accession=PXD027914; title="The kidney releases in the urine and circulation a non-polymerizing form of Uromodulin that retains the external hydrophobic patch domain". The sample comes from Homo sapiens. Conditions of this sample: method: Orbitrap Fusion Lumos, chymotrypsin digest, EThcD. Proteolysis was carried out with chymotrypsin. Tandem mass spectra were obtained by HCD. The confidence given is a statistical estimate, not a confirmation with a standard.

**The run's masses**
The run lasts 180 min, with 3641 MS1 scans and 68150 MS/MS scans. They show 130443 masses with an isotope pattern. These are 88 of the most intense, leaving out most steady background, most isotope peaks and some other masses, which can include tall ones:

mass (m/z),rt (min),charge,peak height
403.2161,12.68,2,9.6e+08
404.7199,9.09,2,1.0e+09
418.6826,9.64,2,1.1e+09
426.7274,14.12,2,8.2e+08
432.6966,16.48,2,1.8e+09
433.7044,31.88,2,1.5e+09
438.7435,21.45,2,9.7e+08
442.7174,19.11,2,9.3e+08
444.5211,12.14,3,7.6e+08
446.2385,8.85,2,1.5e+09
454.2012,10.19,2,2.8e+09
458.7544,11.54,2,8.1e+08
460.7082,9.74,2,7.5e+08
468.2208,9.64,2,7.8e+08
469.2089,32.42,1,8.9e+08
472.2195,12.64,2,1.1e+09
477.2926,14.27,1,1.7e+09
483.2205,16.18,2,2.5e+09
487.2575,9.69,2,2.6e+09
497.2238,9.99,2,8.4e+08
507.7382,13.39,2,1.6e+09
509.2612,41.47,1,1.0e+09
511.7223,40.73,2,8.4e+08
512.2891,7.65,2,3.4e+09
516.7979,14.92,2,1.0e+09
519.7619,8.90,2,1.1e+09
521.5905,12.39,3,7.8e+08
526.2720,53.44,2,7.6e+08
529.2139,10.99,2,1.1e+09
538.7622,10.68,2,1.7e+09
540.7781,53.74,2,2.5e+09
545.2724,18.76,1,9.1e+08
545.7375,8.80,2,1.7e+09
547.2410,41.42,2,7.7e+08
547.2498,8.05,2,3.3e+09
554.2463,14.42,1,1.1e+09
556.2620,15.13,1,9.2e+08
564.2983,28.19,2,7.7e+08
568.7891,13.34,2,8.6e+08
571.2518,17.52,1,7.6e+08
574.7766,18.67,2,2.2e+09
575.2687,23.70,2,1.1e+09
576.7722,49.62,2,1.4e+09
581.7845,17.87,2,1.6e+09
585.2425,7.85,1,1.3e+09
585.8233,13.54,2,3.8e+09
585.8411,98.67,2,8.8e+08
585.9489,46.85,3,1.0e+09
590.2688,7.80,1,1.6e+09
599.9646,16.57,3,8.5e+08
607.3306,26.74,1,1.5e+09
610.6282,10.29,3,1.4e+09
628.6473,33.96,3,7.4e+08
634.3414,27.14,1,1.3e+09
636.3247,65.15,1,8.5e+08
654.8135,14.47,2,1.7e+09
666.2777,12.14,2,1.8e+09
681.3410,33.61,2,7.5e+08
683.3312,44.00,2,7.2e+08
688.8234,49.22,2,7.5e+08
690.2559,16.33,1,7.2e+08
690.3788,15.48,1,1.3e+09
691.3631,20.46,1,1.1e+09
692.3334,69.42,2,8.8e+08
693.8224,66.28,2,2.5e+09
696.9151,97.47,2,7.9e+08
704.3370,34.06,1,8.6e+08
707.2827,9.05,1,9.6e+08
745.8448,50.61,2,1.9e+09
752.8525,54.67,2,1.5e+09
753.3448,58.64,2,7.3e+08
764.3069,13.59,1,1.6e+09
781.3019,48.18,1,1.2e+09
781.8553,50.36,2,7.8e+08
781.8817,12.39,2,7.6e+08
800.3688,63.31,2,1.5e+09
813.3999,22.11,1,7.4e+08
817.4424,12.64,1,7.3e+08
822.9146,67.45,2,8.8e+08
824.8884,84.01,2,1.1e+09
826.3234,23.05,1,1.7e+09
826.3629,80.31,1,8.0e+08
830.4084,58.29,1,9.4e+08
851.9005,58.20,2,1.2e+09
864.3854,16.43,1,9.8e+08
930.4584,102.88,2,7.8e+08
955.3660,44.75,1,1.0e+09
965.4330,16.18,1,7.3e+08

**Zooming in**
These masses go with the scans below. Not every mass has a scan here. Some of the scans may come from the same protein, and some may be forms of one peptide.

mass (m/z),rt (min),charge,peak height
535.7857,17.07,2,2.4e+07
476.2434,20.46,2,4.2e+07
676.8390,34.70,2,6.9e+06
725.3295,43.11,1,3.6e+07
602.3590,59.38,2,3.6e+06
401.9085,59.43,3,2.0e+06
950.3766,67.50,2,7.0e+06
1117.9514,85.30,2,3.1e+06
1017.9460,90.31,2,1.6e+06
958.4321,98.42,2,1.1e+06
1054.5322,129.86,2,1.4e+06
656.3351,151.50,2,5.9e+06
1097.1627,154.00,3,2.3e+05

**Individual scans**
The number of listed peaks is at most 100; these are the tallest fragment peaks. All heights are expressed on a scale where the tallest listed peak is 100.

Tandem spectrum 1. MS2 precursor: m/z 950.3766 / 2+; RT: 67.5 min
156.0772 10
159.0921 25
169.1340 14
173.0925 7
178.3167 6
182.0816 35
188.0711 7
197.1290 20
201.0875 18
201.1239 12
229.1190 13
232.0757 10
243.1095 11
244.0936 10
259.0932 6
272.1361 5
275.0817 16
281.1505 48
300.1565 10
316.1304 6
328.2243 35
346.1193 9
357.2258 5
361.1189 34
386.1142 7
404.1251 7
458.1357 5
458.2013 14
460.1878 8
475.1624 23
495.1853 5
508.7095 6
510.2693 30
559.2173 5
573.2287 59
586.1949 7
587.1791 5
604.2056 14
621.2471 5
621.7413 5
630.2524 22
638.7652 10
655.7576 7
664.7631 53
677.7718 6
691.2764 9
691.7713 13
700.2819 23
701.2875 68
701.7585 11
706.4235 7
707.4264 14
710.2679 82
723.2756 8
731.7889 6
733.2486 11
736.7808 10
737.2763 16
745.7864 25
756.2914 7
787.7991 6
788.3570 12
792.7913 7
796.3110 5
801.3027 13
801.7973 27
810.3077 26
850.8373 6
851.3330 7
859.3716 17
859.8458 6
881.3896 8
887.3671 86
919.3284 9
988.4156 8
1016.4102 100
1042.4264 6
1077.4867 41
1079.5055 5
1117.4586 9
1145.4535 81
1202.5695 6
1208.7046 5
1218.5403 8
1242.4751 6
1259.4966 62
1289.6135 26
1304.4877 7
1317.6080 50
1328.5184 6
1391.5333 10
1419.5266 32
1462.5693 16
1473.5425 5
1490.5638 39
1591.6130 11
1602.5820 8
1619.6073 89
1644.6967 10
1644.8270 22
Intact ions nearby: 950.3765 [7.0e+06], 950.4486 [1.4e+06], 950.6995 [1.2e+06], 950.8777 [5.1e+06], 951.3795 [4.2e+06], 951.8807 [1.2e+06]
Interpreted peaks: 159.09 -> immonium W, 173.09 -> internal AE-CO, 182.08 -> y1, 201.09 -> internal AE, 201.12 -> internal EV-CO, 229.12 -> internal EV, 232.08 -> internal C[Carbamidomethyl]A, 244.09 -> internal DQ, 259.09 -> internal EE, 272.14 -> b2, 275.08 -> internal NC[Carbamidomethyl], 281.15 -> y2, 300.16 -> internal AEV, 316.13 -> internal WE, 346.12 -> internal NC[Carbamidomethyl]A, 361.12 -> internal C[Carbamidomethyl]AE, 386.11 -> internal ENC[Carbamidomethyl]-H2O, 404.13 -> internal ENC[Carbamidomethyl], 458.20 -> b4, 460.19 -> internal C[Carbamidomethyl]AEV, 475.16 -> internal ENC[Carbamidomethyl]A, 508.71 -> b8++, 559.22 -> internal DQWE, 573.23 -> b5, 621.25 -> b10-H2O++, 621.74 -> b10-NH3++, 630.25 -> b10++, 701.29 -> b6, 701.76 -> b11-NH3++, 710.27 -> b11++, 736.78 -> b12-H2O++, 737.28 -> b12-NH3++, 745.79 -> b12++, 801.30 -> b13-H2O++, 801.80 -> b13-NH3++, 810.31 -> b13++, 850.84 -> b14-H2O++, 851.33 -> b14-NH3++, 859.37 -> a7, 859.85 -> b14++, 887.37 -> b7, 988.42 -> a8, 1016.41 -> b8, 1117.46 -> a9, 1145.45 -> b9, 1242.48 -> b10-NH3, 1259.50 -> b10, 1391.53 -> a11, 1419.53 -> b11, 1462.57 -> a12, 1473.54 -> b12-NH3, 1490.56 -> b12, 1591.61 -> a13, 1602.58 -> b13-NH3, 1619.61 -> b13
Sequence: DRDADQWEENC[Carbamidomethyl]AEVY, probability 0.99

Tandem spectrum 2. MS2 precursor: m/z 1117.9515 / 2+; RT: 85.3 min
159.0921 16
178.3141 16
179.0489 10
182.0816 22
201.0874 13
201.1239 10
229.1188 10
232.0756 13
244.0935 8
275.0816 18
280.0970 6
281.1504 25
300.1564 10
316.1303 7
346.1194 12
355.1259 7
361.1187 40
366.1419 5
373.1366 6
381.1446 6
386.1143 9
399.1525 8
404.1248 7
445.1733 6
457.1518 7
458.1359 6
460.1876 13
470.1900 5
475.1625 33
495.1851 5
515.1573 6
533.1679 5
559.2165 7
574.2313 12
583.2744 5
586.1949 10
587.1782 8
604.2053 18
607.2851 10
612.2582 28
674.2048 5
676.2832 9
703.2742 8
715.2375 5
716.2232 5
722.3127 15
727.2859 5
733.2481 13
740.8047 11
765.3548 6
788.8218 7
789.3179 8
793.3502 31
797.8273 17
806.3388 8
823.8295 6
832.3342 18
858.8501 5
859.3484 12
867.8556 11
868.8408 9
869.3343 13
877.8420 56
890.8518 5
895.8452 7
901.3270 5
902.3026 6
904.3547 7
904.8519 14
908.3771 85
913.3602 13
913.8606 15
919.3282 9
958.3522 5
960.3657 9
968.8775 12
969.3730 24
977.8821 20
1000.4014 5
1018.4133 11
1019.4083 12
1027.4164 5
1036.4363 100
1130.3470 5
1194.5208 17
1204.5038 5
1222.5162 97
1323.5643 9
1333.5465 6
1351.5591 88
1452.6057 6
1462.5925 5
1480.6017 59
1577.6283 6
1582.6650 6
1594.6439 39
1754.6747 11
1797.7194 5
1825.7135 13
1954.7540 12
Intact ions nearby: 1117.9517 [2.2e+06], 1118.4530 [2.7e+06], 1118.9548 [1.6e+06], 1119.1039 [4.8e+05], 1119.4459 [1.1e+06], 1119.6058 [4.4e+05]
Relative to scan 1, the neutral mass is about 335.15 Da heavier. The peaks in common include scan 1's y1 and y2. Moved by the same mass: that scan's b2 to 607.29 (b5 here), b4 to 793.35 (b7 here), b5 to 908.38 (b8 here), b6 to 1036.44 (b9 here), b7 to 1222.52 (b10 here).
Interpreted peaks: 159.09 -> immonium W, 182.08 -> y1, 201.09 -> internal AE, 201.12 -> internal EV-CO, 229.12 -> internal EV, 232.08 -> internal C[Carbamidomethyl]A, 244.09 -> internal DQ, 275.08 -> internal NC[Carbamidomethyl], 281.15 -> y2, 300.16 -> internal AEV, 316.13 -> internal WE, 346.12 -> internal NC[Carbamidomethyl]A, 355.13 -> internal EEN-H2O, 361.12 -> internal C[Carbamidomethyl]AE, 373.14 -> internal EEN, 386.11 -> internal ENC[Carbamidomethyl]-H2O, 404.12 -> internal ENC[Carbamidomethyl], 445.17 -> internal WEE, 460.19 -> internal C[Carbamidomethyl]AEV, 475.16 -> internal ENC[Carbamidomethyl]A, 533.17 -> internal EENC[Carbamidomethyl], 559.22 -> internal DQWE, 607.29 -> b5, 676.28 -> b11++, 722.31 -> b6, 740.80 -> b12++, 765.35 -> a7, 788.82 -> b13-H2O++, 789.32 -> b13-NH3++, 793.35 -> b7, 797.83 -> b13++, 868.84 -> b14-H2O++, 869.33 -> b14-NH3++, 877.84 -> b14++, 904.35 -> b15-H2O++, 904.85 -> b15-NH3++, 908.38 -> b8, 913.36 -> b15++, 913.86 -> b15++ M+1, 968.88 -> b16-H2O++, 969.37 -> b16-NH3++, 977.88 -> b16++, 1019.41 -> b9-NH3, 1027.42 -> b17++, 1036.44 -> b9, 1194.52 -> a10, 1204.50 -> b10-H2O, 1222.52 -> b10, 1323.56 -> a11, 1333.55 -> b11-H2O, 1351.56 -> b11, 1452.61 -> a12, 1462.59 -> b12-H2O, 1480.60 -> b12, 1577.63 -> b13-NH3, 1594.64 -> b13, 1754.67 -> b14, 1797.72 -> a15, 1825.71 -> b15, 1954.75 -> b16
Sequence: STFDRDADQWEENC[Carbamidomethyl]AEVY, probability 0.99

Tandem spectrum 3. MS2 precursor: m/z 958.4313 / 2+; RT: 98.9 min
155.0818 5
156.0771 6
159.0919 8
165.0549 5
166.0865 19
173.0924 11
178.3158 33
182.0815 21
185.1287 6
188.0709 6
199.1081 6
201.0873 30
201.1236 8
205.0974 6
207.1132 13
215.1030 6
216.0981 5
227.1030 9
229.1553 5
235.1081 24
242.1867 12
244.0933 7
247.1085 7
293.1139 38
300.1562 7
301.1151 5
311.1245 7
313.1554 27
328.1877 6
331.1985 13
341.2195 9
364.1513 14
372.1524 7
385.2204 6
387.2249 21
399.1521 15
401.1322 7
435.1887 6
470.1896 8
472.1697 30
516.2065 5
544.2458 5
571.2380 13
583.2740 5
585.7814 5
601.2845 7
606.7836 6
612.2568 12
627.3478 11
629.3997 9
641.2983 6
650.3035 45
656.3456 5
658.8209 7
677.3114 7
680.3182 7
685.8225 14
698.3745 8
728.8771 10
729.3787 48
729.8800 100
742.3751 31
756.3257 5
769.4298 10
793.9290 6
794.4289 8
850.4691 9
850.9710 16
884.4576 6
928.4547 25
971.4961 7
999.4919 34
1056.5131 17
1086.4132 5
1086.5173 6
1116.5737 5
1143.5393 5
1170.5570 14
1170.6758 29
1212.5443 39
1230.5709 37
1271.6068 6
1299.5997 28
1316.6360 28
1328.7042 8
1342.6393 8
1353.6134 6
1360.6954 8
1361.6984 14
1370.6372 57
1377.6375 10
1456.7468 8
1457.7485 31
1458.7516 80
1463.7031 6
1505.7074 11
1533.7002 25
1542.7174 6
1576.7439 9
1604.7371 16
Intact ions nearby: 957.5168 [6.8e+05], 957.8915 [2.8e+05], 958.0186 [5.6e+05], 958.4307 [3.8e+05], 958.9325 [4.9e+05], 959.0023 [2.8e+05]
Interpreted peaks: 159.09 -> immonium W, 182.08 -> y1, 293.11 -> y2-H2O, 301.12 -> internal GNE, 311.12 -> y2, 364.15 -> y3-H2O, 372.15 -> internal AGNE, 385.22 -> b3, 435.19 -> internal EAYA, 585.78 -> b10++, 627.35 -> b5, 641.30 -> b11-H2O++, 650.30 -> b11++, 677.31 -> b12-NH3++, 685.82 -> b12++, 742.38 -> b6, 928.45 -> b7, 971.50 -> a8, 999.49 -> b8, 1056.51 -> b9, 1170.56 -> b10, 1271.61 -> a11, 1299.60 -> b11, 1342.64 -> a12, 1353.61 -> b12-NH3, 1370.64 -> b12, 1505.71 -> a13, 1533.70 -> b13, 1576.74 -> a14, 1604.74 -> b14
Sequence: RVELEDWAGNEAYAEY as its M+1 isotope, probability 0.99

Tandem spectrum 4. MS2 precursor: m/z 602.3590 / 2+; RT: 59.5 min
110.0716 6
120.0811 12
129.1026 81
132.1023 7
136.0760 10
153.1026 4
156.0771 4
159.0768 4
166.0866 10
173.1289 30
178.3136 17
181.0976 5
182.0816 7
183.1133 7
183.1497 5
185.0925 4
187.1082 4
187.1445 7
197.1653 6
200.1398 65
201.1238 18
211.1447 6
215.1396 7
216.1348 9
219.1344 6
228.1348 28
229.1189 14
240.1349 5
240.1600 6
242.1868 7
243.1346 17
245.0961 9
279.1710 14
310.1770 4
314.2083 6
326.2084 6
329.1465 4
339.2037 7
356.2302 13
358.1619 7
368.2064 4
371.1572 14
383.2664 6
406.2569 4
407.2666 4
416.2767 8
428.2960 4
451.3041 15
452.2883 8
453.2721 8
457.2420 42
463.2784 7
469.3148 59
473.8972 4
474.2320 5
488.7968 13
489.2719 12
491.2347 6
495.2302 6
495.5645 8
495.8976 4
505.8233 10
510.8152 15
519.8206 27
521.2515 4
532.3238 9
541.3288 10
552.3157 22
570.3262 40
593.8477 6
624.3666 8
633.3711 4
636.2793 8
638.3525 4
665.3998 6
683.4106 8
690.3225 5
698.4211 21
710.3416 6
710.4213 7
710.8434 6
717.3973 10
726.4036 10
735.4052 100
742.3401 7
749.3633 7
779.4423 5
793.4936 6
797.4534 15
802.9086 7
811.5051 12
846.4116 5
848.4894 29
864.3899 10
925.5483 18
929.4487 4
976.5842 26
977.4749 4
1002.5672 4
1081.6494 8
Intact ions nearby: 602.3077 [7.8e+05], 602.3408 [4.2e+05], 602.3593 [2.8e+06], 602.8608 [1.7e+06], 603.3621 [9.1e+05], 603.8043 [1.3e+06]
Interpreted peaks: 120.08 -> immonium F, 166.09 -> y1, 183.15 -> internal LP-CO, 200.14 -> a2, 211.14 -> internal LP, 216.13 -> internal SK, 228.13 -> b2, 242.19 -> internal IK, 279.17 -> y2, 329.15 -> internal PGSS, 339.20 -> b3-NH3, 356.23 -> b3, 368.21 -> y7++, 407.27 -> y3, 451.30 -> b4-H2O, 452.29 -> b4-NH3, 457.24 -> internal PGSSK, 463.28 -> b9++, 469.31 -> b4, 488.80 -> y9++, 510.82 -> b10-H2O++, 519.82 -> b10++, 570.33 -> internal PGSSKI, 593.85 -> precursor-NH3++, 638.35 -> y6, 710.42 -> b7, 717.40 -> y7-H2O, 735.41 -> y7, 779.44 -> b8-H2O, 797.45 -> b8, 848.49 -> y8, 925.55 -> b9, 976.58 -> y9
Sequence: NIKLPGSSKIF, probability 0.99

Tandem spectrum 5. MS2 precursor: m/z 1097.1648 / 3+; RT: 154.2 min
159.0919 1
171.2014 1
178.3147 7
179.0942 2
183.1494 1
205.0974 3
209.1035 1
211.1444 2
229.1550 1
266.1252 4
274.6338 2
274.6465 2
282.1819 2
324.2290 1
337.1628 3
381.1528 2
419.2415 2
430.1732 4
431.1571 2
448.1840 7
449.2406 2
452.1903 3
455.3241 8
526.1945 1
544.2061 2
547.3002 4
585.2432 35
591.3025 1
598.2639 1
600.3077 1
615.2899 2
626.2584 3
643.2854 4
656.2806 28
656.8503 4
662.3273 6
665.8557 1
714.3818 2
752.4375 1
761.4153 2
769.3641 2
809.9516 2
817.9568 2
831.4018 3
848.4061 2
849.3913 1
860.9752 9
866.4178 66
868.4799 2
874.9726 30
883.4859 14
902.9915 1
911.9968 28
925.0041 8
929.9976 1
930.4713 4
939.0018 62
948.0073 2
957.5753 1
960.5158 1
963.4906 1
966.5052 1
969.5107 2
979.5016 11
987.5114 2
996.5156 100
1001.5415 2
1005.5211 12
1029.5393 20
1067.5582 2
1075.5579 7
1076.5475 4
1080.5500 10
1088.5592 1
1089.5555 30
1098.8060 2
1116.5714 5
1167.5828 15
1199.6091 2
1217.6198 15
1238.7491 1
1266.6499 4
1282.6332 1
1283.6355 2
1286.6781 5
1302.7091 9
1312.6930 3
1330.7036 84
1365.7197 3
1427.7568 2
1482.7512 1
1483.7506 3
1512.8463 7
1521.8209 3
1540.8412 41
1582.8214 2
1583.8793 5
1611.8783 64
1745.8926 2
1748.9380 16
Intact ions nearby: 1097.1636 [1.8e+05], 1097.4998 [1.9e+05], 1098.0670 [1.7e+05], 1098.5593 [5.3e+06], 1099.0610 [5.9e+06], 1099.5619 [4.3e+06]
Interpreted peaks: -
Sequence: no confident match

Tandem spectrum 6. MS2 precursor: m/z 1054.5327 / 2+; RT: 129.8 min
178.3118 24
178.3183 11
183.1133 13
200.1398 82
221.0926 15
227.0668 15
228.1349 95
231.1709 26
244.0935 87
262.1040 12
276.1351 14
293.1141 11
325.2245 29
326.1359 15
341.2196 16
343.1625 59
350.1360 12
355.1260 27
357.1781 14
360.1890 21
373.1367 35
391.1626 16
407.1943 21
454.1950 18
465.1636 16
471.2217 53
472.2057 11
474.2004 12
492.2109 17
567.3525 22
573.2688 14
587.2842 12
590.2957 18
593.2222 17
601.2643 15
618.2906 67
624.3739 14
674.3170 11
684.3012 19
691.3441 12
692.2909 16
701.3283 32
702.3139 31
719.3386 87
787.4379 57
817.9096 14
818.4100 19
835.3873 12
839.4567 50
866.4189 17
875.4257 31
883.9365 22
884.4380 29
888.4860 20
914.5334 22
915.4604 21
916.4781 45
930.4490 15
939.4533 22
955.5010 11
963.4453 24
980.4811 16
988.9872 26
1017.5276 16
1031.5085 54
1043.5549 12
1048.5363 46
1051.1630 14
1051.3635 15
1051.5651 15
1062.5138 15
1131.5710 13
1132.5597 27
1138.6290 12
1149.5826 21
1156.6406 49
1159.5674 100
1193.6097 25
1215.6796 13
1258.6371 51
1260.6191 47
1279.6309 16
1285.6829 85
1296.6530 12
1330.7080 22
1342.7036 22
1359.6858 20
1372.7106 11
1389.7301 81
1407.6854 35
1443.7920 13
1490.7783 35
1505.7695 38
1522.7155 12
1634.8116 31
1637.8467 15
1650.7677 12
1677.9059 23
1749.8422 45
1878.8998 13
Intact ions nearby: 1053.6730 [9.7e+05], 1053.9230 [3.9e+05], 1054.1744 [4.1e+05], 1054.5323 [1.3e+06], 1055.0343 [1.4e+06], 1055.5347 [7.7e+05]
Interpreted peaks: 200.14 -> a2, 221.09 -> internal GY, 228.13 -> b2, 231.17 -> y2, 244.09 -> internal DQ, 276.14 -> internal QF, 293.11 -> internal YE, 325.22 -> internal PVK, 326.14 -> b3-NH3, 341.22 -> y3-H2O, 343.16 -> b3, 350.14 -> internal EGY, 355.13 -> internal EDQ-H2O, 357.18 -> internal LDQ, 373.14 -> internal EDQ, 391.16 -> internal DQF, 454.20 -> b4-NH3, 465.16 -> internal GYED, 471.22 -> b4, 472.21 -> internal EDQV, 492.21 -> internal DQFT, 567.35 -> internal PVKIE, 590.30 -> a5, 601.26 -> b5-NH3, 618.29 -> b5, 624.37 -> internal PVKIEG, 691.34 -> a6, 701.33 -> b6-H2O, 702.31 -> b6-NH3, 719.34 -> b6, 817.91 -> b14++, 818.41 -> b14++ M+1, 866.42 -> b15-H2O++, 875.43 -> b15++, 915.46 -> b8, 930.45 -> b16-H2O++, 939.45 -> b16++, 980.48 -> b17-NH3++, 988.99 -> b17++, 1043.55 -> b9, 1138.63 -> b10-H2O, 1156.64 -> b10, 1193.61 -> y10, 1285.68 -> b11, 1342.70 -> b12, 1372.71 -> y12-NH3, 1389.73 -> y12, 1490.78 -> y13, 1505.77 -> b13, 1634.81 -> b14, 1637.85 -> y14, 1749.84 -> b15
Sequence: NLDQFTPVKIEGYEDQVL, probability 0.99

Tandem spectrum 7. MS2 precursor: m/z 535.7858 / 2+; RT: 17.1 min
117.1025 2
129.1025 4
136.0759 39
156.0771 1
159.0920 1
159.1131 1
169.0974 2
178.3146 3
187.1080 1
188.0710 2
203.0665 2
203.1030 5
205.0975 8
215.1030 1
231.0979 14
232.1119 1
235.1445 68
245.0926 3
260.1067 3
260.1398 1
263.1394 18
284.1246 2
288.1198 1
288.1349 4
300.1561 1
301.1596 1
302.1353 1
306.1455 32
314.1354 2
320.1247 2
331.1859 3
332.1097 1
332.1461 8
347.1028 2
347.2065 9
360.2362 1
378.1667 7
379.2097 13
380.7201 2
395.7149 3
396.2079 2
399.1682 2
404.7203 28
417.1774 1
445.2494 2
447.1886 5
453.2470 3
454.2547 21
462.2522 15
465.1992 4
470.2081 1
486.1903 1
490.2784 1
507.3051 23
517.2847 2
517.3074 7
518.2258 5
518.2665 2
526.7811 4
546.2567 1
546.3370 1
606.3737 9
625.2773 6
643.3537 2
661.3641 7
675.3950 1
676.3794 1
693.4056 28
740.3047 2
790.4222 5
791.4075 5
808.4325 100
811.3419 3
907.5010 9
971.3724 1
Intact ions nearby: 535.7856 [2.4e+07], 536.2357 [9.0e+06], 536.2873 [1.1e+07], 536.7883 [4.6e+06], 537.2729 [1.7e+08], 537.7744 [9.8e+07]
Interpreted peaks: 136.08 -> immonium Y, 159.11 -> internal SV-CO, 169.10 -> internal SV-H2O, 187.11 -> internal SV, 203.07 -> internal DS, 215.10 -> internal VD, 235.14 -> a2, 263.14 -> b2, 284.12 -> internal VDS-H2O, 302.14 -> internal VDS, 347.21 -> y6++, 378.17 -> b3, 379.21 -> y3, 395.71 -> y7-H2O++, 396.21 -> y7-NH3++, 404.72 -> y7++, 445.25 -> y8-H2O++, 447.19 -> b4-H2O, 453.25 -> b8++, 454.25 -> y8++, 465.20 -> b4, 490.28 -> y4-NH3, 507.31 -> y4, 526.78 -> precursor-H2O++, 546.26 -> b5-H2O, 606.37 -> y5, 675.40 -> y6-H2O, 676.38 -> y6-NH3, 693.41 -> y6, 790.42 -> y7-H2O, 791.41 -> y7-NH3, 808.43 -> y7, 907.50 -> y8
Sequence: YVDSVKGRF, probability 0.99

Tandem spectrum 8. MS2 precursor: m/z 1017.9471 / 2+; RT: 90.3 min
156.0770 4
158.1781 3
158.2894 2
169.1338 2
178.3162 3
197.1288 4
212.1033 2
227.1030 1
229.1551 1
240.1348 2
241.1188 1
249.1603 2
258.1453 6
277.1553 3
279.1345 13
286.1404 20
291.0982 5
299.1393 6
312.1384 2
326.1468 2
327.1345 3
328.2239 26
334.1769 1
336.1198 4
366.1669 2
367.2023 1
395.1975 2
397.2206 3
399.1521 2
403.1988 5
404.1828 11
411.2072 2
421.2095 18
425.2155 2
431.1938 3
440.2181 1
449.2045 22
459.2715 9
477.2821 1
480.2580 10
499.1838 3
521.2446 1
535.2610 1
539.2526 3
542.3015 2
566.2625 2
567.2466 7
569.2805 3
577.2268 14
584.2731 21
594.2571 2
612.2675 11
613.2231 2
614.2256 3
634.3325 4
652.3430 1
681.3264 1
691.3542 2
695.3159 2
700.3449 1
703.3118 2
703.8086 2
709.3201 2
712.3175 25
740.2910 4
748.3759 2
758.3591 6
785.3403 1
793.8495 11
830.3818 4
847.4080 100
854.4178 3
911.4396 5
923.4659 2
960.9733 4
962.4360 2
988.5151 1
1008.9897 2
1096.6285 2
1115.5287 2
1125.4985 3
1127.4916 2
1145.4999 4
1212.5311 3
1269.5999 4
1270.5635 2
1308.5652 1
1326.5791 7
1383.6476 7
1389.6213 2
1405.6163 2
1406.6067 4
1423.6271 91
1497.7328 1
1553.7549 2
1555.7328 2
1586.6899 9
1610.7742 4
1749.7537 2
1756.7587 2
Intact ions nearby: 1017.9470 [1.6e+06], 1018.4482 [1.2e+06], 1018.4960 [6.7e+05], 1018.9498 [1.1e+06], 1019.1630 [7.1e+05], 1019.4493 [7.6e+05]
Interpreted peaks: 212.10 -> internal PGG, 249.16 -> internal IY-CO, 258.15 -> a3, 277.16 -> internal IY, 279.13 -> y2, 286.14 -> b3, 299.14 -> internal YY-CO, 327.13 -> internal YY, 334.18 -> internal GIY, 366.17 -> y3, 421.21 -> a4, 431.19 -> b4-H2O, 440.22 -> internal IYY, 449.20 -> b4, 569.28 -> internal PRNNS, 577.23 -> y5-NH3, 584.27 -> a5, 594.26 -> y5, 612.27 -> b5, 681.33 -> a6, 703.31 -> y13-H2O++, 703.81 -> y13-NH3++, 709.32 -> b6, 712.32 -> y13++, 785.34 -> y14-NH3++, 793.85 -> y14++, 830.38 -> y7-NH3, 847.41 -> y7, 962.44 -> y8, 1125.50 -> y9, 1212.53 -> y10, 1308.57 -> y12-H2O, 1326.58 -> y12, 1405.62 -> y13-H2O, 1406.61 -> y13-NH3, 1423.63 -> y13, 1586.69 -> y14, 1749.75 -> y15, 1756.76 -> b16
Sequence: N[Deamidated]GIYYPGGSYDPRNNSPY, probability 0.95

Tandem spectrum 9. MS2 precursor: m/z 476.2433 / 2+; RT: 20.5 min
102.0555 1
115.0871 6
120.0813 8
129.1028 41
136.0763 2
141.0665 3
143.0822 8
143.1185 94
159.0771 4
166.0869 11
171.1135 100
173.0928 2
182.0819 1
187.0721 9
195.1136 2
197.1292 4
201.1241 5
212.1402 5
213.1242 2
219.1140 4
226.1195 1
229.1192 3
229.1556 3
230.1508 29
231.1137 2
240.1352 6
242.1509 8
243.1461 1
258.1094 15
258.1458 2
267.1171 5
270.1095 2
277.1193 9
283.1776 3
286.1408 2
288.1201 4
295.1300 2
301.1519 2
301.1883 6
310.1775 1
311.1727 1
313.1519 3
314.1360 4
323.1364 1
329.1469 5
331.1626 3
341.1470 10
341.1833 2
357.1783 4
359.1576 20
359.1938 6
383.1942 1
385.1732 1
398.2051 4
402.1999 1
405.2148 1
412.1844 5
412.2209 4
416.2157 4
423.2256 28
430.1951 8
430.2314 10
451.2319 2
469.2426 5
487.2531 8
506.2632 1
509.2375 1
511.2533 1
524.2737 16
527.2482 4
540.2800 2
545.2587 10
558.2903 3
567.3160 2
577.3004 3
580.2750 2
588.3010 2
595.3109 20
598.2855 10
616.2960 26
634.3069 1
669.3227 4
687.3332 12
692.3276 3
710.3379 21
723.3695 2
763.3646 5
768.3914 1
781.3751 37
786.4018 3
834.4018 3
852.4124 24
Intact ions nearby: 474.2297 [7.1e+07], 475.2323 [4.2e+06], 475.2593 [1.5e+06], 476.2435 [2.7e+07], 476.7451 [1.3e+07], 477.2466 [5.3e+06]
Interpreted peaks: 102.06 -> a1, 120.08 -> immonium F, 166.09 -> y1, 201.12 -> a2, 229.12 -> b2, 277.12 -> y2-H2O, 295.13 -> y2, 357.18 -> b3, 405.21 -> y3-H2O, 423.23 -> y3, 511.25 -> b5-H2O, 577.30 -> y5-H2O, 595.31 -> y5, 723.37 -> y6, 768.39 -> b7-H2O, 786.40 -> b7
Sequence: EVQTAKEF, probability 0.70; or GLADSVKDF, probability 0.10; or EVQATKEF, probability 0.10

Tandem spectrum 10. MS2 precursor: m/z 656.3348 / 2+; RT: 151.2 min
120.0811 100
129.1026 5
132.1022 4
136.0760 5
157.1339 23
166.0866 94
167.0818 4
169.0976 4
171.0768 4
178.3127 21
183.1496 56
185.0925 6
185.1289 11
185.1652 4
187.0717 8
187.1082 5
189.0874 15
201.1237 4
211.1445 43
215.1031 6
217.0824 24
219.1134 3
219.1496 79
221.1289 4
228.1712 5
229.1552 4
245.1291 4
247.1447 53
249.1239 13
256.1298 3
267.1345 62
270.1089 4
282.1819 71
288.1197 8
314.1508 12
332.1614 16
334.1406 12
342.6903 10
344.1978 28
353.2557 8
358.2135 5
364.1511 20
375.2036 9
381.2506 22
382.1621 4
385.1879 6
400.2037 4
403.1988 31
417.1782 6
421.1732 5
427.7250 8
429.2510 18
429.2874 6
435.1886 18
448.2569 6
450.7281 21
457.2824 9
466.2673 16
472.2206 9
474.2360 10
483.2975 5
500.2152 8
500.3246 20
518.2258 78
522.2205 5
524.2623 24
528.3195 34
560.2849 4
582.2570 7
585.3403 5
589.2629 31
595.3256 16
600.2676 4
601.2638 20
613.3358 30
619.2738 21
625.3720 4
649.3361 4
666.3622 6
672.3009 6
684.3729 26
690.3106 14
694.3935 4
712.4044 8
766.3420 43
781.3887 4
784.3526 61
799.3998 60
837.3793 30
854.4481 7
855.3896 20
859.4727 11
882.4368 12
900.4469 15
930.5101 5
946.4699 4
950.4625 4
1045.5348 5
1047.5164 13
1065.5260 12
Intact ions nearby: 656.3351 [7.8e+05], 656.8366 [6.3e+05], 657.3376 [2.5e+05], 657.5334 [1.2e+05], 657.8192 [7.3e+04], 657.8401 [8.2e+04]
Interpreted peaks: 120.08 -> immonium F, 157.13 -> internal IA-CO, 166.09 -> y1, 167.08 -> internal PS-H2O, 169.10 -> internal AP, 183.15 -> internal PI-CO, 185.09 -> internal PS, 185.13 -> internal IA, 187.07 -> internal AD, 189.09 -> internal DT-CO, 211.14 -> internal PI, 217.08 -> internal DT, 219.11 -> internal FA, 219.15 -> a2, 245.13 -> internal FP, 247.14 -> b2, 249.12 -> y2-H2O, 256.13 -> internal APS, 267.13 -> y2, 270.11 -> internal ADT-H2O, 282.18 -> internal PIA, 288.12 -> internal ADT, 314.15 -> internal PSF-H2O, 332.16 -> internal PSF, 334.14 -> internal FAD, 344.20 -> b3, 358.21 -> internal FPI, 364.15 -> y3-H2O, 382.16 -> y3, 403.20 -> internal APSF, 421.17 -> internal SFAD, 429.25 -> internal FPIA, 429.29 -> a4, 435.19 -> y4-H2O, 457.28 -> b4, 466.27 -> internal PIAPS, 500.32 -> a5, 518.23 -> internal PSFAD, 528.32 -> b5, 582.26 -> y5-H2O, 600.27 -> y5, 613.34 -> internal PIAPSF, 619.27 -> internal PSFADT, 625.37 -> b6, 694.39 -> b7-H2O, 712.40 -> b7, 766.34 -> y7-H2O, 784.35 -> y7, 837.38 -> y8-H2O, 855.39 -> y8, 859.47 -> b8, 930.51 -> b9, 950.46 -> y9-H2O, 1045.53 -> b10, 1047.52 -> y10-H2O, 1065.53 -> y10
Sequence: VFPIAPSFADTF, probability 0.99

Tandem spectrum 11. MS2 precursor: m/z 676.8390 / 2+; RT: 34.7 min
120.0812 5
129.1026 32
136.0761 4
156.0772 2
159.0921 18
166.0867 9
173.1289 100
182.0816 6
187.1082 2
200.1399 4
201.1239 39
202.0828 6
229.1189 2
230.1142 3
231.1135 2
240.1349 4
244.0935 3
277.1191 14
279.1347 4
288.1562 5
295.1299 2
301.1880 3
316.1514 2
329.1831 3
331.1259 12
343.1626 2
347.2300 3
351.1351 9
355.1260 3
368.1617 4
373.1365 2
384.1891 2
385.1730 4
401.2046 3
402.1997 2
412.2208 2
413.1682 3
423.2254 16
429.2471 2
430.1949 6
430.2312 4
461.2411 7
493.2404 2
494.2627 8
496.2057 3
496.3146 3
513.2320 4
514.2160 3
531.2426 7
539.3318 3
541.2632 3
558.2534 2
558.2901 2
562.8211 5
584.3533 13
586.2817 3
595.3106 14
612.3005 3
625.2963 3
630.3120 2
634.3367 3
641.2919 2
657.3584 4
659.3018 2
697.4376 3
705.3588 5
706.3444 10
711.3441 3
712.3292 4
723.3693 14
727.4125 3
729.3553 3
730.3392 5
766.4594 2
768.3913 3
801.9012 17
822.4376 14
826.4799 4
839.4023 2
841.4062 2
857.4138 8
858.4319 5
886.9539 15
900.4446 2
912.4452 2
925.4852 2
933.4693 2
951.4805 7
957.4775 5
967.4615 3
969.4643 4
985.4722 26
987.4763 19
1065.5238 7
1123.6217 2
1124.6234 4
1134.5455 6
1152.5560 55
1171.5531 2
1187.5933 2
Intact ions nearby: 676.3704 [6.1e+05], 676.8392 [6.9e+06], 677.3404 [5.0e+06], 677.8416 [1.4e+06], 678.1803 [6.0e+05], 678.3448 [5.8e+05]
Interpreted peaks: 120.08 -> immonium F, 166.09 -> y1, 173.13 -> a2, 187.11 -> internal VS, 200.14 -> internal AK, 201.12 -> b2, 202.08 -> internal SN, 229.12 -> internal EV, 230.11 -> internal QT, 244.09 -> internal NE, 277.12 -> y2-H2O, 288.16 -> b3, 295.13 -> y2, 301.19 -> internal TAK, 329.18 -> internal VQT, 331.13 -> internal SNE, 343.16 -> internal NEV, 384.19 -> b4-H2O, 385.17 -> b4-NH3, 402.20 -> b4, 423.23 -> y3, 429.25 -> internal QTAK, 430.19 -> internal VSNE, 430.23 -> internal TAKE, 494.26 -> y4, 513.23 -> b5-H2O, 514.22 -> b5-NH3, 531.24 -> b5, 595.31 -> y5, 612.30 -> b6-H2O, 630.31 -> b6, 705.36 -> y6-H2O, 706.34 -> y6-NH3, 723.37 -> y6, 822.44 -> y7, 841.41 -> b8-H2O, 912.45 -> b9-H2O, 933.47 -> y8-H2O, 951.48 -> y8, 1065.52 -> y9, 1134.55 -> y10-H2O, 1152.56 -> y10, 1187.59 -> b11
Sequence: TVSNEVQTAKEF, probability 0.99

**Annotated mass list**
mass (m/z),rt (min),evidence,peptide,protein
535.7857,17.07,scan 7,YVDSVKGRF,IGHV3-7
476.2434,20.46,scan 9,EVQTAKEF (uncertain),"CAPZA2, if the peptide is right"
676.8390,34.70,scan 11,TVSNEVQTAKEF,CAPZA2
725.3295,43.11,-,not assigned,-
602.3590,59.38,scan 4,NIKLPGSSKIF,FGA
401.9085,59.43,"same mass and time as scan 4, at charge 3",NIKLPGSSKIF,FGA
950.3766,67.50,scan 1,DRDADQWEENC[Carbamidomethyl]AEVY,FGA
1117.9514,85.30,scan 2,STFDRDADQWEENC[Carbamidomethyl]AEVY,FGA
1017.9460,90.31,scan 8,N[Deamidated]GIYYPGGSYDPRNNSPY,FGA
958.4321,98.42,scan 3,RVELEDWAGNEAYAEY as its M+1 isotope,FGA
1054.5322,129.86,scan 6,NLDQFTPVKIEGYEDQVL,CAPZA2
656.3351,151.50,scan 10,VFPIAPSFADTF,-
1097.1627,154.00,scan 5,not assigned,-

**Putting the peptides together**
- Scans 1, 2, 3, 4 and 8: 5 peptides of Fibrinogen alpha chain (FGA, P02671). These scans cover residues 649-659, 725-740, 786-803 and 818-835 of its 866 residues.
- Scans 6 and 11: 2 peptides of F-actin-capping protein subunit alpha-2 (CAPZA2, P47755). These scans cover residues 58-75 and 217-228 of its 286 residues. Scan 9 may belong here too.